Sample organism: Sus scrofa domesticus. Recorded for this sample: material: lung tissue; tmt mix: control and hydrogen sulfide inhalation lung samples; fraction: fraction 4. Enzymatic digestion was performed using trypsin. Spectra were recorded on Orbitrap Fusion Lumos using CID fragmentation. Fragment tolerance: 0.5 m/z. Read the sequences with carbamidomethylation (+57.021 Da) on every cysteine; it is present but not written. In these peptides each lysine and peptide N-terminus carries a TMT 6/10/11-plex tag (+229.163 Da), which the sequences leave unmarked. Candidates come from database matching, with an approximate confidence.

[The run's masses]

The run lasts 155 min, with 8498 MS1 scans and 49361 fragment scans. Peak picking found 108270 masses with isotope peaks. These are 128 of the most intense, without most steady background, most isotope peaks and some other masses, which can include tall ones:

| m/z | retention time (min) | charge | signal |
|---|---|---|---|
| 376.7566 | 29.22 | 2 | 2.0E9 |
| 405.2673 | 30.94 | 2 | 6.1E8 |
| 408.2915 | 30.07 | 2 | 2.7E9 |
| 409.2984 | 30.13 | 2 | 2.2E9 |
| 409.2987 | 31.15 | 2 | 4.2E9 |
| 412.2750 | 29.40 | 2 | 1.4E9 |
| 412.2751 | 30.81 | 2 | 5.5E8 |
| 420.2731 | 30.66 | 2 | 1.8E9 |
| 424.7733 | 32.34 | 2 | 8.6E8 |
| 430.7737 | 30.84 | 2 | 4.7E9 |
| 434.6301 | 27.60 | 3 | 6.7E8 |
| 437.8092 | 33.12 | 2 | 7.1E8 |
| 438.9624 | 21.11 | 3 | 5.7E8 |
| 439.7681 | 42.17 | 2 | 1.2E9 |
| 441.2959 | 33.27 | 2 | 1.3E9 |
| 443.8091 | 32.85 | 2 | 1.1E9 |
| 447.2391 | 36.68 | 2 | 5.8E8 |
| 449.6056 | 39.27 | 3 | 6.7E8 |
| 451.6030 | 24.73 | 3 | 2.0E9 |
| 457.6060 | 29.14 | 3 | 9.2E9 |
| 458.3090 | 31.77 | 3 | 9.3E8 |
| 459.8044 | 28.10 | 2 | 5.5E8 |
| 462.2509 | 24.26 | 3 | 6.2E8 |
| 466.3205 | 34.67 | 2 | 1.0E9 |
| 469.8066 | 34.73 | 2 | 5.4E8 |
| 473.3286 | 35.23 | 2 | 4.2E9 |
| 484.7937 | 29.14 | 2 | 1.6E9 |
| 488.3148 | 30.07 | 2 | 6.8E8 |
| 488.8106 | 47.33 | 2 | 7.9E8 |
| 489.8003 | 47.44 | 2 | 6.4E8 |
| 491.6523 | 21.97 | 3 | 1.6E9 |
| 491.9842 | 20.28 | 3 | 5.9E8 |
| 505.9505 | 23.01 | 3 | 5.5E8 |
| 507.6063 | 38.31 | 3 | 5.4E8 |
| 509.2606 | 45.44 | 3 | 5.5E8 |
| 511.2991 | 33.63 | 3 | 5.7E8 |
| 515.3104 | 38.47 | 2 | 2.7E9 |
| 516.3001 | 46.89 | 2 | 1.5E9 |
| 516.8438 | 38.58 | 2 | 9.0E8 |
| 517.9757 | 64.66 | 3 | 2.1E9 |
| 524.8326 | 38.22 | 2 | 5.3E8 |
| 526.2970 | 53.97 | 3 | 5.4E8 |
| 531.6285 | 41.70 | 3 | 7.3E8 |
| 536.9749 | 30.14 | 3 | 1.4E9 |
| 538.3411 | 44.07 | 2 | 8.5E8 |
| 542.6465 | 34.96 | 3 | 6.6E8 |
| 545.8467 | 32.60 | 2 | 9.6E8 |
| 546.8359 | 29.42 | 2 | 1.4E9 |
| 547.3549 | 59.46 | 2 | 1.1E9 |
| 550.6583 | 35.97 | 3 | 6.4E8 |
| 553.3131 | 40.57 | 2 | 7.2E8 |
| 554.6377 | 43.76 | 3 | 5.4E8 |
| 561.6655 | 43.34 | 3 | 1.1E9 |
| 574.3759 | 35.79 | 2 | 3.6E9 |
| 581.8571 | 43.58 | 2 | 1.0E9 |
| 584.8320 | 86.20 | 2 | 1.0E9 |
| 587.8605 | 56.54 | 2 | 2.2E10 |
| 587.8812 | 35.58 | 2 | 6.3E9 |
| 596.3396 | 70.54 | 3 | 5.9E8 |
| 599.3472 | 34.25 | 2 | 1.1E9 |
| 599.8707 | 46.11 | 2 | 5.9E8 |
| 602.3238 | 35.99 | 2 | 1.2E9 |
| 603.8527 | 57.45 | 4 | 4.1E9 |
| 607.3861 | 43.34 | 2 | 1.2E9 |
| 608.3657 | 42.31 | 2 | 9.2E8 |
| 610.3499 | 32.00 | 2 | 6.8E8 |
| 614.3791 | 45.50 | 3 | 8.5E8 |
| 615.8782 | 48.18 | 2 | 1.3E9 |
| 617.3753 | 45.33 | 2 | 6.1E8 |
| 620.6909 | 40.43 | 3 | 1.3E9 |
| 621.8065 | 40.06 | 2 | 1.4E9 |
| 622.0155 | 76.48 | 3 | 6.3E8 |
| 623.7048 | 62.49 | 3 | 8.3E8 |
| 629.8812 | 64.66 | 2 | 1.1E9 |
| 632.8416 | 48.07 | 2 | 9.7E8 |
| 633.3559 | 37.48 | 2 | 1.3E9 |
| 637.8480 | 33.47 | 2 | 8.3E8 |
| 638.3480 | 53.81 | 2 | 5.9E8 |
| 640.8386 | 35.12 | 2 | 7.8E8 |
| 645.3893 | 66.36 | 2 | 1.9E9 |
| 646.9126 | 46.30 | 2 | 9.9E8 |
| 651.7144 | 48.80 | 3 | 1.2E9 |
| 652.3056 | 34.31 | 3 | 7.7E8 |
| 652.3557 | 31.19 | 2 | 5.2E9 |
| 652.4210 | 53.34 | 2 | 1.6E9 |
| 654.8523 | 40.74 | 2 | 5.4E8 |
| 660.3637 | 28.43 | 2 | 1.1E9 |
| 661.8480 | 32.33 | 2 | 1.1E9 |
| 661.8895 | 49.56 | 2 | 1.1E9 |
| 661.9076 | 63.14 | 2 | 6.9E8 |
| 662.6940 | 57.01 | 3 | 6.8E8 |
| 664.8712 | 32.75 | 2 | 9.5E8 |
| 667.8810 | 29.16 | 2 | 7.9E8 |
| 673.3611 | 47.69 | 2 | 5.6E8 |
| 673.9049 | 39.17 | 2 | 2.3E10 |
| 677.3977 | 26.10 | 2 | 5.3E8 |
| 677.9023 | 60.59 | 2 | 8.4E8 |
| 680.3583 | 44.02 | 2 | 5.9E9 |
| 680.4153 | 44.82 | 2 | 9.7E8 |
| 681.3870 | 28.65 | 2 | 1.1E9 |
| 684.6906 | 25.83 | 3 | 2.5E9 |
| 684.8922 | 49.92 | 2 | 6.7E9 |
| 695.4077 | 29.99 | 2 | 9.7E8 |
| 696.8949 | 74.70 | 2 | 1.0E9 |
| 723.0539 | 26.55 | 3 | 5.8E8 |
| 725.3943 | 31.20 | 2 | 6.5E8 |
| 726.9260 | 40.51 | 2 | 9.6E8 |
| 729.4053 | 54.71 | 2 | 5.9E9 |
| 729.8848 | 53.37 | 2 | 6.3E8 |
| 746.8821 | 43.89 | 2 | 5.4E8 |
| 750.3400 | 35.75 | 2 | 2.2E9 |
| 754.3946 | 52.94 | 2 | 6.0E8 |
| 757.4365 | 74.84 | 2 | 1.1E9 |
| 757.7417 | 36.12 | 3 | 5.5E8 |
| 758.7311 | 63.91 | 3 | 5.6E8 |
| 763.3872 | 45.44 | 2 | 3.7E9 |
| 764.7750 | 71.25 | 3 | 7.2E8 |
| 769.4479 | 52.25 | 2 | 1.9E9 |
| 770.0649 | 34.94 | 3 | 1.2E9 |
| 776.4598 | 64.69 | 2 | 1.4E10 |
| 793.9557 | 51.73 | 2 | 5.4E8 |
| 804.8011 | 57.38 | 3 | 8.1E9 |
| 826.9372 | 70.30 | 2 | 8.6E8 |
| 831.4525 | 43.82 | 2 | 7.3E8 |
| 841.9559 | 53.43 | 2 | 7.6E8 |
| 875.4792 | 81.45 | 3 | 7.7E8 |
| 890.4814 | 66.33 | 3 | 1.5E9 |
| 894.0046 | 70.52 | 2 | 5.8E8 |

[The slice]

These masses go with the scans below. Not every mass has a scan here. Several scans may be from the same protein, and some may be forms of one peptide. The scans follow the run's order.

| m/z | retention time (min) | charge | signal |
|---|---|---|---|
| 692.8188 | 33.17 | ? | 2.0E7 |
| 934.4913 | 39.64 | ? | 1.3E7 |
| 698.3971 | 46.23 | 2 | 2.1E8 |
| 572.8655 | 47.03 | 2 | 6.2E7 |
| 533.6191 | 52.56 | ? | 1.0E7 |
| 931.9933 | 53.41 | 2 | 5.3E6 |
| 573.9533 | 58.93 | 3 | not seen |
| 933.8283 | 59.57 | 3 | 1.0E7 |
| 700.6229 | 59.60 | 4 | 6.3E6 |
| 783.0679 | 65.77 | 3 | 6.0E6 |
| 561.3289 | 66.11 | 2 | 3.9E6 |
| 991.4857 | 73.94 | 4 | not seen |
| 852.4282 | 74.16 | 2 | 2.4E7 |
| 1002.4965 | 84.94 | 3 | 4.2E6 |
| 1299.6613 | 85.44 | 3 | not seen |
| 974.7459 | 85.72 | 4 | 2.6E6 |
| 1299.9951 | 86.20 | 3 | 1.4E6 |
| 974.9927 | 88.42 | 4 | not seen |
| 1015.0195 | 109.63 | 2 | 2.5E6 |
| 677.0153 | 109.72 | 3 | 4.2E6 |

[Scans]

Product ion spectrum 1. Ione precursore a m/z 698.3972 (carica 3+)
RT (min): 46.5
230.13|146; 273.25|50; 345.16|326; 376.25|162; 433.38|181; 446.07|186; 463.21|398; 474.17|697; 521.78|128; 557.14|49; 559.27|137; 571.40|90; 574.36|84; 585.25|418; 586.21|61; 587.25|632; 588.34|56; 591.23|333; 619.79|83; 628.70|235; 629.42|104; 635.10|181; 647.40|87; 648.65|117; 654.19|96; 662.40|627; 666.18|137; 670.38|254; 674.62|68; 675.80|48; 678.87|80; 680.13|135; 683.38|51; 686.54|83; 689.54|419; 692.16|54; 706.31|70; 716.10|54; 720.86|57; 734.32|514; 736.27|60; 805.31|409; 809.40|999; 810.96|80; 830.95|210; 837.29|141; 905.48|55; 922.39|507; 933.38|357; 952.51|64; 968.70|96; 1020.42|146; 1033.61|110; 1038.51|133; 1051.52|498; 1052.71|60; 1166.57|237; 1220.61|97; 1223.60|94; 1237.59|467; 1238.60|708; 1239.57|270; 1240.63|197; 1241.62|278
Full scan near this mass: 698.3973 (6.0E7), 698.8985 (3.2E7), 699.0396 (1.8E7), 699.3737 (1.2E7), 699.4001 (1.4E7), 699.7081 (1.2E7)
Fragment assignments: 376.25 y1 | 433.38 y2 | 521.78 b5^2 | 559.27 a1 | 571.40 b6^2 | 587.25 b1 | 588.34 b1+i | 619.79 b7-H2O^2 | 628.70 b7^2 | 635.10 y4 | 670.38 b8-H2O^2 | 720.86 b9-H2O^2 | 736.27 y5 | 830.95 b11^2 | 837.29 y6 | 952.51 y7 | 1051.52 y8 | 1052.71 y8+i | 1223.60 y10
Hits:
- KPWTAVDTTSDGK: confident, 99%
Protein: Cation-independent mannose-6-phosphate receptor (A0A4X1VUZ3)

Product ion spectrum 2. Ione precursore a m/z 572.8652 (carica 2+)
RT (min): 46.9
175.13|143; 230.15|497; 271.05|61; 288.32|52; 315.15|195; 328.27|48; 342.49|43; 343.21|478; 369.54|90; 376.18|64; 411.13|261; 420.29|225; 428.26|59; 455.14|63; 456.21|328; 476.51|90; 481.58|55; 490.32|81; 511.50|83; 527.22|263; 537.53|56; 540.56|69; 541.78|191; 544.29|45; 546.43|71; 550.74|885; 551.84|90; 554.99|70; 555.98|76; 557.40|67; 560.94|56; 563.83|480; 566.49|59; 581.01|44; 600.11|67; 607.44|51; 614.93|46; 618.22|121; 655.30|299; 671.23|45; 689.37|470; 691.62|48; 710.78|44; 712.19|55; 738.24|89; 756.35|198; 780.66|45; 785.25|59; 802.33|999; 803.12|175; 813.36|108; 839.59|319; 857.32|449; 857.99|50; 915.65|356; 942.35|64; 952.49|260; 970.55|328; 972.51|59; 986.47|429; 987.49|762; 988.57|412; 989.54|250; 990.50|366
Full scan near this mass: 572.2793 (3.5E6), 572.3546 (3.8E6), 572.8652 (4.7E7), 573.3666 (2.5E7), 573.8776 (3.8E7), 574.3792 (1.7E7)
Fragment assignments: 175.13 y1 | 271.05 y2-NH3 | 315.15 a1 | 343.21 b1 | 428.26 a2 | 456.21 b2 | 490.32 y4 | 527.22 b3 | 563.83 p-H2O^2 | 618.22 y5 | 655.30 b4 | 671.23 y6-H2O | 689.37 y6 | 756.35 b5 | 785.25 y7-NH3 | 802.33 y7 | 857.32 b6 | 952.49 b7-H2O | 970.55 b7
Hits:
- LLAQTTLR: confident, 99%
Protein: Stomatin (STOM, A0A4X1UP22)

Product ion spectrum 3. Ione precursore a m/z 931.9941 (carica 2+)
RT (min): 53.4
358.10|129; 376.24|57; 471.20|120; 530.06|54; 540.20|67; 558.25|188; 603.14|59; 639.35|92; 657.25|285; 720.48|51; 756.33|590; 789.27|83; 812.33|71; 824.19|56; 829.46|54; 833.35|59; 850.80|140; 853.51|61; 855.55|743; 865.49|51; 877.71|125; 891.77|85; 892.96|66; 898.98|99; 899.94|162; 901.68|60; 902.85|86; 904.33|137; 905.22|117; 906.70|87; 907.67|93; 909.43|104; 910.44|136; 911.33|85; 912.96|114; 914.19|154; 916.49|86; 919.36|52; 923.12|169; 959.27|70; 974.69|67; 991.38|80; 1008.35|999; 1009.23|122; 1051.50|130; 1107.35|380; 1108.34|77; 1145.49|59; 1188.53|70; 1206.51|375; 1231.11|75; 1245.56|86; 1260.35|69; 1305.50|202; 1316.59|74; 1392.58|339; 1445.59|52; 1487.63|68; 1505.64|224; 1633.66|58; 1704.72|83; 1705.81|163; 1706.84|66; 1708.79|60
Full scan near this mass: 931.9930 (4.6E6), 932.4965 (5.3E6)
Fragment assignments: 358.10 b1 | 471.20 b2 | 530.06 y4-NH3 | 540.20 b3-H2O | 558.25 b3 | 639.35 b4-H2O | 657.25 b4 | 756.33 b5 | 824.19 y6 | 855.55 b6 | 923.12 p-H2O^2 | 991.38 y8-NH3 | 1008.35 y8 | 1009.23 y8+i | 1107.35 y9 | 1108.34 y9+i | 1188.53 y10-H2O | 1206.51 y10 | 1305.50 y11 | 1316.59 b10 | 1392.58 y12 | 1445.59 b11 | 1487.63 y13-H2O | 1505.64 y13
Hits:
- QLSVVVPSYNEENR: confident, 99%
Protein: Dolichyl-phosphate beta-glucosyltransferase (ALG5, A0A8D1TBY1)

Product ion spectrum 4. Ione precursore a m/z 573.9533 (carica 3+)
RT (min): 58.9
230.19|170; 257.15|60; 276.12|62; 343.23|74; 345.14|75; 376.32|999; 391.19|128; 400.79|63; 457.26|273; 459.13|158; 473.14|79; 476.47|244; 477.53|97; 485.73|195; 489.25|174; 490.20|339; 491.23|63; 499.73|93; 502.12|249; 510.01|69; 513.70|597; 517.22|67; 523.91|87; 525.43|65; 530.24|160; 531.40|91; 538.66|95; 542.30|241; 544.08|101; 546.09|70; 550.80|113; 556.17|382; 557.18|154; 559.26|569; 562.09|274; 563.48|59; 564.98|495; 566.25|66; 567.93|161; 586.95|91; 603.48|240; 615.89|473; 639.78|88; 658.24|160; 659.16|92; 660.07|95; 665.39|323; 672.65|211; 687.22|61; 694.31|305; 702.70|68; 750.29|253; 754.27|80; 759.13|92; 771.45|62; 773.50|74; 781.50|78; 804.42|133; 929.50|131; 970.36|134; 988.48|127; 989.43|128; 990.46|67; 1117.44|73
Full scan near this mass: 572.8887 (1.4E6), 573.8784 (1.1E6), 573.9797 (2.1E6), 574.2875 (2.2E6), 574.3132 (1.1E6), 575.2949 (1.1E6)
Fragment assignments: 276.12 y2 | 391.19 y3 | 473.14 y4-NH3 | 485.73 b6^2 | 490.20 y4 | 491.23 y4+i | 559.26 b7^2 | 567.93 p-H2O^3 | 603.48 y5 | 615.89 b8^2 | 665.39 b9^2 | 750.29 y6 | 754.27 b4 | 773.50 b11^2 | 970.36 b6 | 1117.44 b7
Hits:
- TFEM[Oxidation]SEFIVDTR: probable, 90%
Protein: Filamin-B isoform 2 (A0A480YXA1)

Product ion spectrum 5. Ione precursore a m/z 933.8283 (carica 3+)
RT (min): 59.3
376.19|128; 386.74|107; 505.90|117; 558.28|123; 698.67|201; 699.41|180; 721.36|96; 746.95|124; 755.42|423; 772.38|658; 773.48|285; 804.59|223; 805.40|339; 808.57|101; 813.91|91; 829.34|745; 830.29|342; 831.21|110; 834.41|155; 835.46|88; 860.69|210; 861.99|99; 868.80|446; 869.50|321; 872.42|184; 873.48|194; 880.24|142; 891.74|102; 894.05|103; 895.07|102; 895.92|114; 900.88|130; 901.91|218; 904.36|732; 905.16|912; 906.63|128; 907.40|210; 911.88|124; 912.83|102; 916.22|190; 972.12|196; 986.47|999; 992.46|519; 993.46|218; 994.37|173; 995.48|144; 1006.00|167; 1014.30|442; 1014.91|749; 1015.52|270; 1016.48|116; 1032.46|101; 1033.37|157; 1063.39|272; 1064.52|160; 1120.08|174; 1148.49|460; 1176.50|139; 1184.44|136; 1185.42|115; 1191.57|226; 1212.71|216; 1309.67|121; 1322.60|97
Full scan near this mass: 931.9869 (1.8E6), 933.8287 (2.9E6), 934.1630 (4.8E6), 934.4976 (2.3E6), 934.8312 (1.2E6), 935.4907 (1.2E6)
Fragment assignments: 376.19 y1 | 386.74 y5^2 | 698.67 b11^2 | 755.42 b12^2 | 772.38 y5 | 773.48 y5+i | 805.40 b13^2 | 808.57 y13^2 | 829.34 y6 | 830.29 y6+i | 868.80 b14^2 | 904.36 b15^2 | 907.40 b7 | 986.47 b16^2 | 992.46 y7 | 993.46 y7+i | 1014.91 b17^2 | 1063.39 y8 or b18^2 | 1148.49 b20^2 | 1184.44 b9 | 1185.42 b9+i | 1191.57 y9 | 1212.71 b21^2
Hits:
- IHPASGDYNPDLVQAYGPGLEK: confident, 99%
Protein: Filamin-B isoform 2 (A0A480YXA1)

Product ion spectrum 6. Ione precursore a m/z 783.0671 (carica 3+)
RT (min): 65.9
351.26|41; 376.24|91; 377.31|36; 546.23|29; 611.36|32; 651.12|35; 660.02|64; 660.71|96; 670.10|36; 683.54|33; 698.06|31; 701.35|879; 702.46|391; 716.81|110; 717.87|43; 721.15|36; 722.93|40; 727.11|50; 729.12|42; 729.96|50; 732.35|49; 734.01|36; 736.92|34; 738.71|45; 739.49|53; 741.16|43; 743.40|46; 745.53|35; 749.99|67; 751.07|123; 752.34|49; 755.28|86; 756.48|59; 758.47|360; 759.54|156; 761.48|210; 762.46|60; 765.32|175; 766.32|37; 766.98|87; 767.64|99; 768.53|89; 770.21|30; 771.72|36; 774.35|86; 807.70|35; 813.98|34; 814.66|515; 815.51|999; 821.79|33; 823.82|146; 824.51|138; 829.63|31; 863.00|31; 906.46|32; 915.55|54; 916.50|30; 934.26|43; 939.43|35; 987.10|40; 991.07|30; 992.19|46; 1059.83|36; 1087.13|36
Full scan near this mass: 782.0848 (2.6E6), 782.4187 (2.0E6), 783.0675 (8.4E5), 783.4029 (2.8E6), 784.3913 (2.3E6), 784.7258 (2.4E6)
Fragment assignments: 376.24 y1 | 660.71 b10^2 | 701.35 y4 | 702.46 y4+i | 716.81 b11^2 | 751.07 y11^2 | 758.47 b12-H2O^2 | 767.64 b12^2 | 814.66 y5 | 823.82 b13^2 | 915.55 y6 | 916.50 y6+i
Hits:
- GDDQDSEDEVLTIPEVK: probable, 90%
Protein: Cation-independent mannose-6-phosphate receptor (A0A4X1VUZ3)

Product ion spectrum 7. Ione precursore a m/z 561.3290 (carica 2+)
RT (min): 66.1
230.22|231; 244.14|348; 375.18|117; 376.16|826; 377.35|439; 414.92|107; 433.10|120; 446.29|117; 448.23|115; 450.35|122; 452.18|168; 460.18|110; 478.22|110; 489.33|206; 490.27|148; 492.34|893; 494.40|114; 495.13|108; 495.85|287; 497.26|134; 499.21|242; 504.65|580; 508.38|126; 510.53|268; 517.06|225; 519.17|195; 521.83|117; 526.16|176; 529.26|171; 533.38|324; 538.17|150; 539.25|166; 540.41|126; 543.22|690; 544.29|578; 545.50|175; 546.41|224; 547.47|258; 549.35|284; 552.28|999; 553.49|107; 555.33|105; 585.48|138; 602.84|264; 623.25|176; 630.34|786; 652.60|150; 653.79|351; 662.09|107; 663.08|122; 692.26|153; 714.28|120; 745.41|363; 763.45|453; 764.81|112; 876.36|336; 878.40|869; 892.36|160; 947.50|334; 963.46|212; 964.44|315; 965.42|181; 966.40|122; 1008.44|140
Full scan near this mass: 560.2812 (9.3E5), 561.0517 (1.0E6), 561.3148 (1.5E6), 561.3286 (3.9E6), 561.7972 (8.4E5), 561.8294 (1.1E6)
Fragment assignments: 492.34 b2 | 552.28 p-H2O^2 | 630.34 y6 | 692.26 b4 | 745.41 y7 | 763.45 b5 | 876.36 b6 | 947.50 b7
Hits:
- FDLSALAR: confident, 99%
Protein: Cation-independent mannose-6-phosphate receptor (A0A4X1VUZ3)

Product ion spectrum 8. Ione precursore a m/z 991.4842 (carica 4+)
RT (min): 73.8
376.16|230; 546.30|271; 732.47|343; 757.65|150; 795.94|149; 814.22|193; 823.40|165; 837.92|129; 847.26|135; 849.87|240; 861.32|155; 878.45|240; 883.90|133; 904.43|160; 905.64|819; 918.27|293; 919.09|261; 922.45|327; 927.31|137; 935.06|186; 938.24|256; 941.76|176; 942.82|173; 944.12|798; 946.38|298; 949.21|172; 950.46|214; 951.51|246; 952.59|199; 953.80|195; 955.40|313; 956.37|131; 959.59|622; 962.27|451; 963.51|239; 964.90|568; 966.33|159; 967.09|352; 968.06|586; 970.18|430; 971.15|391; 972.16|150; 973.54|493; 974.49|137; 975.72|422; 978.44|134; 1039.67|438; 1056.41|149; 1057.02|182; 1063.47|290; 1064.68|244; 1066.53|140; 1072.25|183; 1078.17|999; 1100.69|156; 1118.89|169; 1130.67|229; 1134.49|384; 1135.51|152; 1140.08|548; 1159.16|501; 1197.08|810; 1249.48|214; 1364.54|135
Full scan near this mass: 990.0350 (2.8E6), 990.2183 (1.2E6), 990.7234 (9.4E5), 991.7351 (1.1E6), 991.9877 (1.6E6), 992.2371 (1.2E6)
Fragment assignments: 376.16 y1 | 546.30 y3 | 732.47 y4 | 795.94 b18^3 | 849.87 b13^2 | 905.64 b21^3 | 955.40 y22^3 | 962.27 y6 | 975.72 b15^2 | 1039.67 b25^3 | 1063.47 y7 | 1134.49 y8 | 1135.51 y8+i | 1140.08 b27^3 | 1159.16 b28^3 | 1249.48 y9 | 1364.54 y10
Hits:
- NLSQILSDREEIAHNM[Oxidation]QCTLDDATDDWGIK: confident, 99%
Protein: Stomatin (STOM, A0A4X1UP22)

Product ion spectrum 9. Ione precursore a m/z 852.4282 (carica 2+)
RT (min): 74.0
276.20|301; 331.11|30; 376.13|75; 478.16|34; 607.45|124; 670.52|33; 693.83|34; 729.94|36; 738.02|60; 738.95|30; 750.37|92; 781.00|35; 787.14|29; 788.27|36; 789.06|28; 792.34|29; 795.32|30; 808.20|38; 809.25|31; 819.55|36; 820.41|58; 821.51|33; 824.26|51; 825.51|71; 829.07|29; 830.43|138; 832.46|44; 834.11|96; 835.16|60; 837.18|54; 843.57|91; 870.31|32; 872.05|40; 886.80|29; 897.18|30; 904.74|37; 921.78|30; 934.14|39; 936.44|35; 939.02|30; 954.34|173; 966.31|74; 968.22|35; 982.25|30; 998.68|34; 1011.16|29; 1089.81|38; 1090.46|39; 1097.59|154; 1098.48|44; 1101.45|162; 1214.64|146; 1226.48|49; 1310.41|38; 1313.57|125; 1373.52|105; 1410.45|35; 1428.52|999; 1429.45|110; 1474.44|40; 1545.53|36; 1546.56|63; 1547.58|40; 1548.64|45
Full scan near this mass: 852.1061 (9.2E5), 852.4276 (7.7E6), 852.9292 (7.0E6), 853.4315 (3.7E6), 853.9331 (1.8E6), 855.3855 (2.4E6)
Compared with scan 4, this peptide measures about 16.00 Da lighter. Shared peaks include scan 4's y2 and y6. Moved by the same mass: that scan's b6 to 954.34, b7 to 1101.45.
Fragment assignments: 276.20 y2 | 331.11 b1 | 478.16 b2 | 607.45 b3 | 750.37 y6 | 825.51 b5 | 843.57 p-H2O^2 | 936.44 b6-H2O | 954.34 b6 | 966.31 y8 | 1097.59 y9 | 1098.48 y9+i | 1101.45 b7 | 1214.64 b8 | 1226.48 y10 | 1313.57 b9 | 1373.52 y11 | 1428.52 b10 | 1429.45 b10+i
Hits:
- TFEMSEFIVDTR: confident, 99%
Protein: Filamin-B isoform 2 (A0A480YXA1)

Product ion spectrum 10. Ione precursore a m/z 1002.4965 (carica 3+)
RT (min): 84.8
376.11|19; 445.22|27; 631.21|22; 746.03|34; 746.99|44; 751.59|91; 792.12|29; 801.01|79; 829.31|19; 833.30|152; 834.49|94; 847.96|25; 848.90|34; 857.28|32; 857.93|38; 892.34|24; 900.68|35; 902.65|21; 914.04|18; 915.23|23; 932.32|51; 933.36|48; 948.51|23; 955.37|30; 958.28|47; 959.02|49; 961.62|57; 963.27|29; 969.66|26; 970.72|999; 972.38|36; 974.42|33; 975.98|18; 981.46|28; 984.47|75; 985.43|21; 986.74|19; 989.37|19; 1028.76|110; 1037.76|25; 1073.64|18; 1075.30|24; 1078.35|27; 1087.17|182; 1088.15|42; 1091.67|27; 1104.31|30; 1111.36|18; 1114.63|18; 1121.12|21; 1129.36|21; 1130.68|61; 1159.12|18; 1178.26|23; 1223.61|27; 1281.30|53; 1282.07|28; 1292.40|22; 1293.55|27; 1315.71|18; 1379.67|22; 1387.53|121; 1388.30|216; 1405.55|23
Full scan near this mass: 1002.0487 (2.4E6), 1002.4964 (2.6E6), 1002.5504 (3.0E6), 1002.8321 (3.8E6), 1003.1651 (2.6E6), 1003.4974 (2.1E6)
Fragment assignments: 445.22 y4 | 631.21 y5 | 751.59 b11^2 | 801.01 b12^2 | 833.30 y7 | 834.49 y7+i | 932.32 y8 | 981.46 b7-H2O | 1028.76 b17-H2O^2 | 1087.17 b18^2 | 1130.68 b19^2 | 1292.40 y12 | 1387.53 b23^2 or y13-H2O | 1405.55 y13
Hits:
- LVTDQNVSDNWVIDSSAVSDWNVGR: probable, 90%
Protein: Low molecular weight phosphotyrosine protein phosphatase (ACP1, P81693)

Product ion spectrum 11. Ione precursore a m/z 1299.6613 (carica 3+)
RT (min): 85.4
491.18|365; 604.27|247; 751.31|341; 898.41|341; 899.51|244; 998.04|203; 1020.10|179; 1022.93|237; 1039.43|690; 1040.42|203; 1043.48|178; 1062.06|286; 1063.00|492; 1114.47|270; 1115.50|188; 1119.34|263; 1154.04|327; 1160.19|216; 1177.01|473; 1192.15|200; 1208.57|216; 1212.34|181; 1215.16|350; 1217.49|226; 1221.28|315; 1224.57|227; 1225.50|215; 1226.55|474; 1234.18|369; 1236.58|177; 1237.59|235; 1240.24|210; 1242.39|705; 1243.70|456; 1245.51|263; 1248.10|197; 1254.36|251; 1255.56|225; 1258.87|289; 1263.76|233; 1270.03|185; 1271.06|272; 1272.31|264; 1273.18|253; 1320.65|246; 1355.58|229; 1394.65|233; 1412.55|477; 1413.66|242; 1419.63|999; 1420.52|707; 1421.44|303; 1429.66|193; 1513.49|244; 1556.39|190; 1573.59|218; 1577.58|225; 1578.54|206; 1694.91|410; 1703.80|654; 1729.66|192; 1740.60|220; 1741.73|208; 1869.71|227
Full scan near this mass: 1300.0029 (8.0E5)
Fragment assignments: 491.18 y4 | 604.27 y5 | 751.31 y6 | 898.41 y7 | 899.51 y7+i | 1020.10 b20^2 | 1039.43 b9 | 1040.42 b9+i | 1114.47 y9 | 1115.50 y9+i | 1160.19 y22^2 | 1192.15 b24^2 | 1224.57 y10-H2O | 1242.39 y10 or b25^2 | 1271.06 b26^2 | 1320.65 b12 | 1355.58 y11 | 1394.65 y12-H2O | 1412.55 y12 | 1413.66 y12+i | 1419.63 b13 | 1420.52 b13+i | 1429.66 y28^2 | 1573.59 b31^2 | 1703.80 b33^2
Hits:
- VGEPGQAGNPALVSAYGAGLEGGTTGIQSEFFINTTR as its M+1 isotope: probable, 90%
Protein: Filamin-B isoform 2 (A0A480YXA1)

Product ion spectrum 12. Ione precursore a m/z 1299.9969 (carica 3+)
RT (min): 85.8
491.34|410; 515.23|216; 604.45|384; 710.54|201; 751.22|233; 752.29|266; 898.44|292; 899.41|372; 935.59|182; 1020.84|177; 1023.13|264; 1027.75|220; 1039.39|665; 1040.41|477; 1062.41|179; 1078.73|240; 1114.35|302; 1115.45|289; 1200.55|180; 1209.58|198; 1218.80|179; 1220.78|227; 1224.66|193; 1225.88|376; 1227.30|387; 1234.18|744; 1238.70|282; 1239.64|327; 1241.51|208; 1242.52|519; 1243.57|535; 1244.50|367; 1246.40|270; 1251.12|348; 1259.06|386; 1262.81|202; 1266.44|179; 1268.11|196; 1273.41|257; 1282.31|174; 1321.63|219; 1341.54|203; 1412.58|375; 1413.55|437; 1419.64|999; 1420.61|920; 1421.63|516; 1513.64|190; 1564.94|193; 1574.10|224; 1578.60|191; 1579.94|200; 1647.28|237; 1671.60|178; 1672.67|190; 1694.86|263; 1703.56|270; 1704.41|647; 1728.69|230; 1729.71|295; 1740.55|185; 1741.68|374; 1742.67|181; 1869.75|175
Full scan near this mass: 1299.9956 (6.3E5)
Fragment assignments: 491.34 y4 | 515.23 b3 | 604.45 y5 or b11^2 | 710.54 b13^2 | 751.22 y6 | 898.44 y7 | 1039.39 b9 | 1040.41 b9+i | 1078.73 y21^2 | 1114.35 y9 | 1242.52 y10 | 1412.58 y12 | 1419.64 b13 | 1420.61 b13+i | 1513.64 y13 | 1647.28 b32^2 | 1671.60 y15 | 1672.67 y15+i | 1703.56 b33^2 | 1728.69 y16 | 1729.71 y16+i
Hits:
- VGEPGQAGNPALVSAYGAGLEGGTTGIQSEFFINTTR as its M+2 isotope: likely, 80%
- VGEPGQAGN[Deamidated]PALVSAYGAGLEGGTTGIQSEFFINTTR as its M+1 isotope: unlikely, 5%
Either deamidation, or the instrument picked a heavier isotope.
Protein: Filamin-B isoform 2 (A0A480YXA1)

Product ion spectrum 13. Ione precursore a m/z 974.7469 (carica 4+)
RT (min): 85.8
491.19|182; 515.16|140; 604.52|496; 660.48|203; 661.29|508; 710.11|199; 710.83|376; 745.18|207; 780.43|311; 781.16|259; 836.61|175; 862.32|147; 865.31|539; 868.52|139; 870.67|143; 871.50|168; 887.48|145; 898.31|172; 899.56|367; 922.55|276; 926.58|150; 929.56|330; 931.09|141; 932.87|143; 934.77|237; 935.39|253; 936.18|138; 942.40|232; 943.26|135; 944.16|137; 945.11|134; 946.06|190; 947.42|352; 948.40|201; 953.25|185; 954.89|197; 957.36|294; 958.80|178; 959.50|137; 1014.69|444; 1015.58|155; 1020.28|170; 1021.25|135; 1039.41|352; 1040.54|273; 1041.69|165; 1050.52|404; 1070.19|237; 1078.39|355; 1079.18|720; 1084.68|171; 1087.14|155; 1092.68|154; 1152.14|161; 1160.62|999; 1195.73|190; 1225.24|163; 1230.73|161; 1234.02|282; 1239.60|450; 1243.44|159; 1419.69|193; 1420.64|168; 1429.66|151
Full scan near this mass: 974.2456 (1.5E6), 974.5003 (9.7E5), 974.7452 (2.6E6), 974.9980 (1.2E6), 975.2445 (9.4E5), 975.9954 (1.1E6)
Fragment assignments: 491.19 y4 | 515.16 b3 | 604.52 y5 | 836.61 y15^2 | 868.52 b7 | 898.31 y7 | 929.56 y17^2 | 935.39 b18^2 | 1014.69 y19^2 | 1020.28 b20^2 | 1039.41 b9 | 1040.54 b9+i | 1050.52 y20^2 | 1078.39 y21^2 | 1084.68 b21^2 | 1195.73 y23^2 | 1419.69 b13 | 1420.64 b13+i | 1429.66 y28^2
Hits:
- VGEPGQAGNPALVSAYGAGLEGGTTGIQSEFFINTTR: probable, 90%
Protein: Filamin-B isoform 2 (A0A480YXA1)

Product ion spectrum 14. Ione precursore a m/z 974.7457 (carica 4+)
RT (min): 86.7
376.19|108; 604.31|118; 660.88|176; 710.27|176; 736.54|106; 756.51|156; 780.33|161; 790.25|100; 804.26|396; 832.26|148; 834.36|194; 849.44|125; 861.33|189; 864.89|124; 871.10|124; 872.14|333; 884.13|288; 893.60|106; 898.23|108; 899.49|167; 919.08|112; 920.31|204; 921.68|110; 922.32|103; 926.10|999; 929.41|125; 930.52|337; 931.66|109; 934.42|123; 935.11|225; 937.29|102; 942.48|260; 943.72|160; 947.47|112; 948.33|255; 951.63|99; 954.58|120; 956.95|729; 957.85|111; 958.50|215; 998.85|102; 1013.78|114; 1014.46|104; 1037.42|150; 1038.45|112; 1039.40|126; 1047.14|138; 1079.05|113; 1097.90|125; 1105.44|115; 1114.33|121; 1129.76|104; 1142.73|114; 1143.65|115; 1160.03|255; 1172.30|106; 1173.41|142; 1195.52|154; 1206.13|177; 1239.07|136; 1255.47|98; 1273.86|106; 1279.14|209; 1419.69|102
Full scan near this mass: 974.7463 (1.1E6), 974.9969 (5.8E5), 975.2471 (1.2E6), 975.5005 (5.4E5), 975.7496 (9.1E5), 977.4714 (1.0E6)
Same precursor as scan 13. The peaks in common include scan 13's b9, b13, b18^2, y5, y19^2 and y23^2.
Fragment assignments: 604.31 y5 | 926.10 b18-H2O^2 | 935.11 b18^2 | 1014.46 y19^2 | 1039.40 b9 | 1160.03 y22^2 | 1195.52 y23^2 | 1239.07 y24^2 | 1419.69 b13
Hits:
- VGEPGQAGNPALVSAYGAGLEGGTTGIQSEFFINTTR: probable, 90%
Protein: Filamin-B isoform 2 (A0A480YXA1)

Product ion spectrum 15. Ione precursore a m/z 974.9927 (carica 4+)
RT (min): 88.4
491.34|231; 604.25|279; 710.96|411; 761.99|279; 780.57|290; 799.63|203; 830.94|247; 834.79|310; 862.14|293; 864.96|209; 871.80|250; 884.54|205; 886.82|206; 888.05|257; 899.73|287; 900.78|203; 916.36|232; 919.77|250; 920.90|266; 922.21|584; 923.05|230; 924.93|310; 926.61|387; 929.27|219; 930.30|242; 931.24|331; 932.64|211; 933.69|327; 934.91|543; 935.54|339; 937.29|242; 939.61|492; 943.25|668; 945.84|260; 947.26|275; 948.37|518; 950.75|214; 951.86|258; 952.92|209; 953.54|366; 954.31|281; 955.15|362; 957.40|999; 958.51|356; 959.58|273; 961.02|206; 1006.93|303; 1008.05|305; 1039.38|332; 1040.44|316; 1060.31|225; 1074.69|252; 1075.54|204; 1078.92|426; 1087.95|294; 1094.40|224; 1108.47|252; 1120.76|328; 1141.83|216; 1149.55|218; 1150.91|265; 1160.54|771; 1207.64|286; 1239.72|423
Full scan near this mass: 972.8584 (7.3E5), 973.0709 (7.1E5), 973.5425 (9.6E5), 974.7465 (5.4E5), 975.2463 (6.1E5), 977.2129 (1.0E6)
Fragment assignments: 491.34 y4 | 604.25 y5 | 864.96 y16^2 | 926.61 b18-H2O^2 | 935.54 b18^2 | 955.15 b19-H2O^2 | 1078.92 y21^2 | 1160.54 y22^2
Hits:
- VGEPGQAGN[Deamidated]PALVSAYGAGLEGGTTGIQSEFFINTTR: unlikely, 25%
- VGEPGQ[Deamidated]AGNPALVSAYGAGLEGGTTGIQSEFFINTTR: unlikely, 10%
These differ only in where the modification sits.
Protein: Filamin-B isoform 2 (A0A480YXA1), if the peptide is right

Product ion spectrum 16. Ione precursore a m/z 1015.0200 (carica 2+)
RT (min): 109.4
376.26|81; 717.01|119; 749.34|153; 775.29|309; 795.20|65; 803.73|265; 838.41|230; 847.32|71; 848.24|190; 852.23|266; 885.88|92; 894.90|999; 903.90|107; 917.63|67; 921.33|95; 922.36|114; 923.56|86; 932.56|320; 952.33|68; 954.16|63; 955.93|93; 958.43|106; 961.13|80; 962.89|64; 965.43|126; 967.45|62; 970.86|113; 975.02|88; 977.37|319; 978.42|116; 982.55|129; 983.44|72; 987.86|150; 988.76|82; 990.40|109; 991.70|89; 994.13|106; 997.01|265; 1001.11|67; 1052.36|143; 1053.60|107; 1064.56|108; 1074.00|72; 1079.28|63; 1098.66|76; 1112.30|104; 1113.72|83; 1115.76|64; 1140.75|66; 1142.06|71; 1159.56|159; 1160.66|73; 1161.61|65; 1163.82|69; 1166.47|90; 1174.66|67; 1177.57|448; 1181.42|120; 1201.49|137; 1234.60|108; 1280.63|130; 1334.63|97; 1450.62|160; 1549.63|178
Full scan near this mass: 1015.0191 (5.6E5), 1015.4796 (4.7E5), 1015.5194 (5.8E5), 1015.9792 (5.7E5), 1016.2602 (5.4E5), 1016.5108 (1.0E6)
Fragment assignments: 749.34 b5 | 795.20 y8 | 848.24 b6 | 852.23 y9 | 965.43 y10 | 977.37 b7 | 978.42 b7+i | 1052.36 y11 | 1064.56 b8 | 1159.56 b9-H2O | 1160.66 b9-H2O+i | 1177.57 b9 | 1181.42 y12 | 1234.60 b10 | 1280.63 y13 | 1450.62 b12 | 1549.63 b13
Hits:
- SADFVVESIGSEVGSLGF: probable, 90%
Protein: Filamin-B isoform 2 (A0A480YXA1)

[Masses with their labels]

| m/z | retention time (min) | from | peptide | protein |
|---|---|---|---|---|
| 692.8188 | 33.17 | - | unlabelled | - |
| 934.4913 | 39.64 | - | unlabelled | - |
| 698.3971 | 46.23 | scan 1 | KPWTAVDTTSDGK | Cation-independent mannose-6-phosphate receptor (A0A4X1VUZ3) |
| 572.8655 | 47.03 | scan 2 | LLAQTTLR | STOM |
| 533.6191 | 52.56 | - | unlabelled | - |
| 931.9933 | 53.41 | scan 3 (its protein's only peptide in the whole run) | QLSVVVPSYNEENR | ALG5 (rests on one peptide) |
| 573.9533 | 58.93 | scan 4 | TFEM[Oxidation]SEFIVDTR | Filamin-B isoform 2 (A0A480YXA1) |
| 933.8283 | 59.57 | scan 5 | IHPASGDYNPDLVQAYGPGLEK | Filamin-B isoform 2 (A0A480YXA1) |
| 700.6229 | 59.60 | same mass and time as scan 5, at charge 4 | IHPASGDYNPDLVQAYGPGLEK | Filamin-B isoform 2 (A0A480YXA1) |
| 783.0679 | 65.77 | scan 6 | GDDQDSEDEVLTIPEVK | Cation-independent mannose-6-phosphate receptor (A0A4X1VUZ3) |
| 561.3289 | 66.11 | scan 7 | FDLSALAR | Cation-independent mannose-6-phosphate receptor (A0A4X1VUZ3) |
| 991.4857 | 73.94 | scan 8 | NLSQILSDREEIAHNM[Oxidation]QCTLDDATDDWGIK | STOM |
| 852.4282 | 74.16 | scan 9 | TFEMSEFIVDTR | Filamin-B isoform 2 (A0A480YXA1) |
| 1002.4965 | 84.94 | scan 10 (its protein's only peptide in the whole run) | LVTDQNVSDNWVIDSSAVSDWNVGR | ACP1 (rests on one peptide) |
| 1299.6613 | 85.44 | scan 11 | VGEPGQAGNPALVSAYGAGLEGGTTGIQSEFFINTTR as its M+1 isotope | Filamin-B isoform 2 (A0A480YXA1) |
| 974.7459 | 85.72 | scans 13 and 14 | VGEPGQAGNPALVSAYGAGLEGGTTGIQSEFFINTTR | Filamin-B isoform 2 (A0A480YXA1) |
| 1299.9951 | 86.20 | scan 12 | VGEPGQAGNPALVSAYGAGLEGGTTGIQSEFFINTTR as its M+2 isotope (uncertain) | Filamin-B isoform 2 (A0A480YXA1) |
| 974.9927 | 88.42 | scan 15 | VGEPGQAGN[Deamidated]PALVSAYGAGLEGGTTGIQSEFFINTTR (only a guess) | Filamin-B isoform 2 (A0A480YXA1), if the peptide is right |
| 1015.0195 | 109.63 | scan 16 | SADFVVESIGSEVGSLGF | Filamin-B isoform 2 (A0A480YXA1) |
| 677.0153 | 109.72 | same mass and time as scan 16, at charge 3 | SADFVVESIGSEVGSLGF | Filamin-B isoform 2 (A0A480YXA1) |

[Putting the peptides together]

- Scans 1, 6 and 7: 3 peptides of Cation-independent mannose-6-phosphate receptor (A0A4X1VUZ3). These scans cover residues 484-491, 1105-1117 and 2406-2422 of its 2506 residues.
- Scans 2 and 8: 2 peptides of Stomatin (STOM, A0A4X1UP22). These scans cover residues 265-272 and 279-308 of its 404 residues.
- Scans 4, 5, 9, 11, 12, 13, 14 and 16: 4 peptides of Filamin-B isoform 2 (A0A480YXA1). These scans cover residues 597-614, 666-687, 2065-2076 and 2423-2459 of its 2650 residues. Scan 15 may belong here too.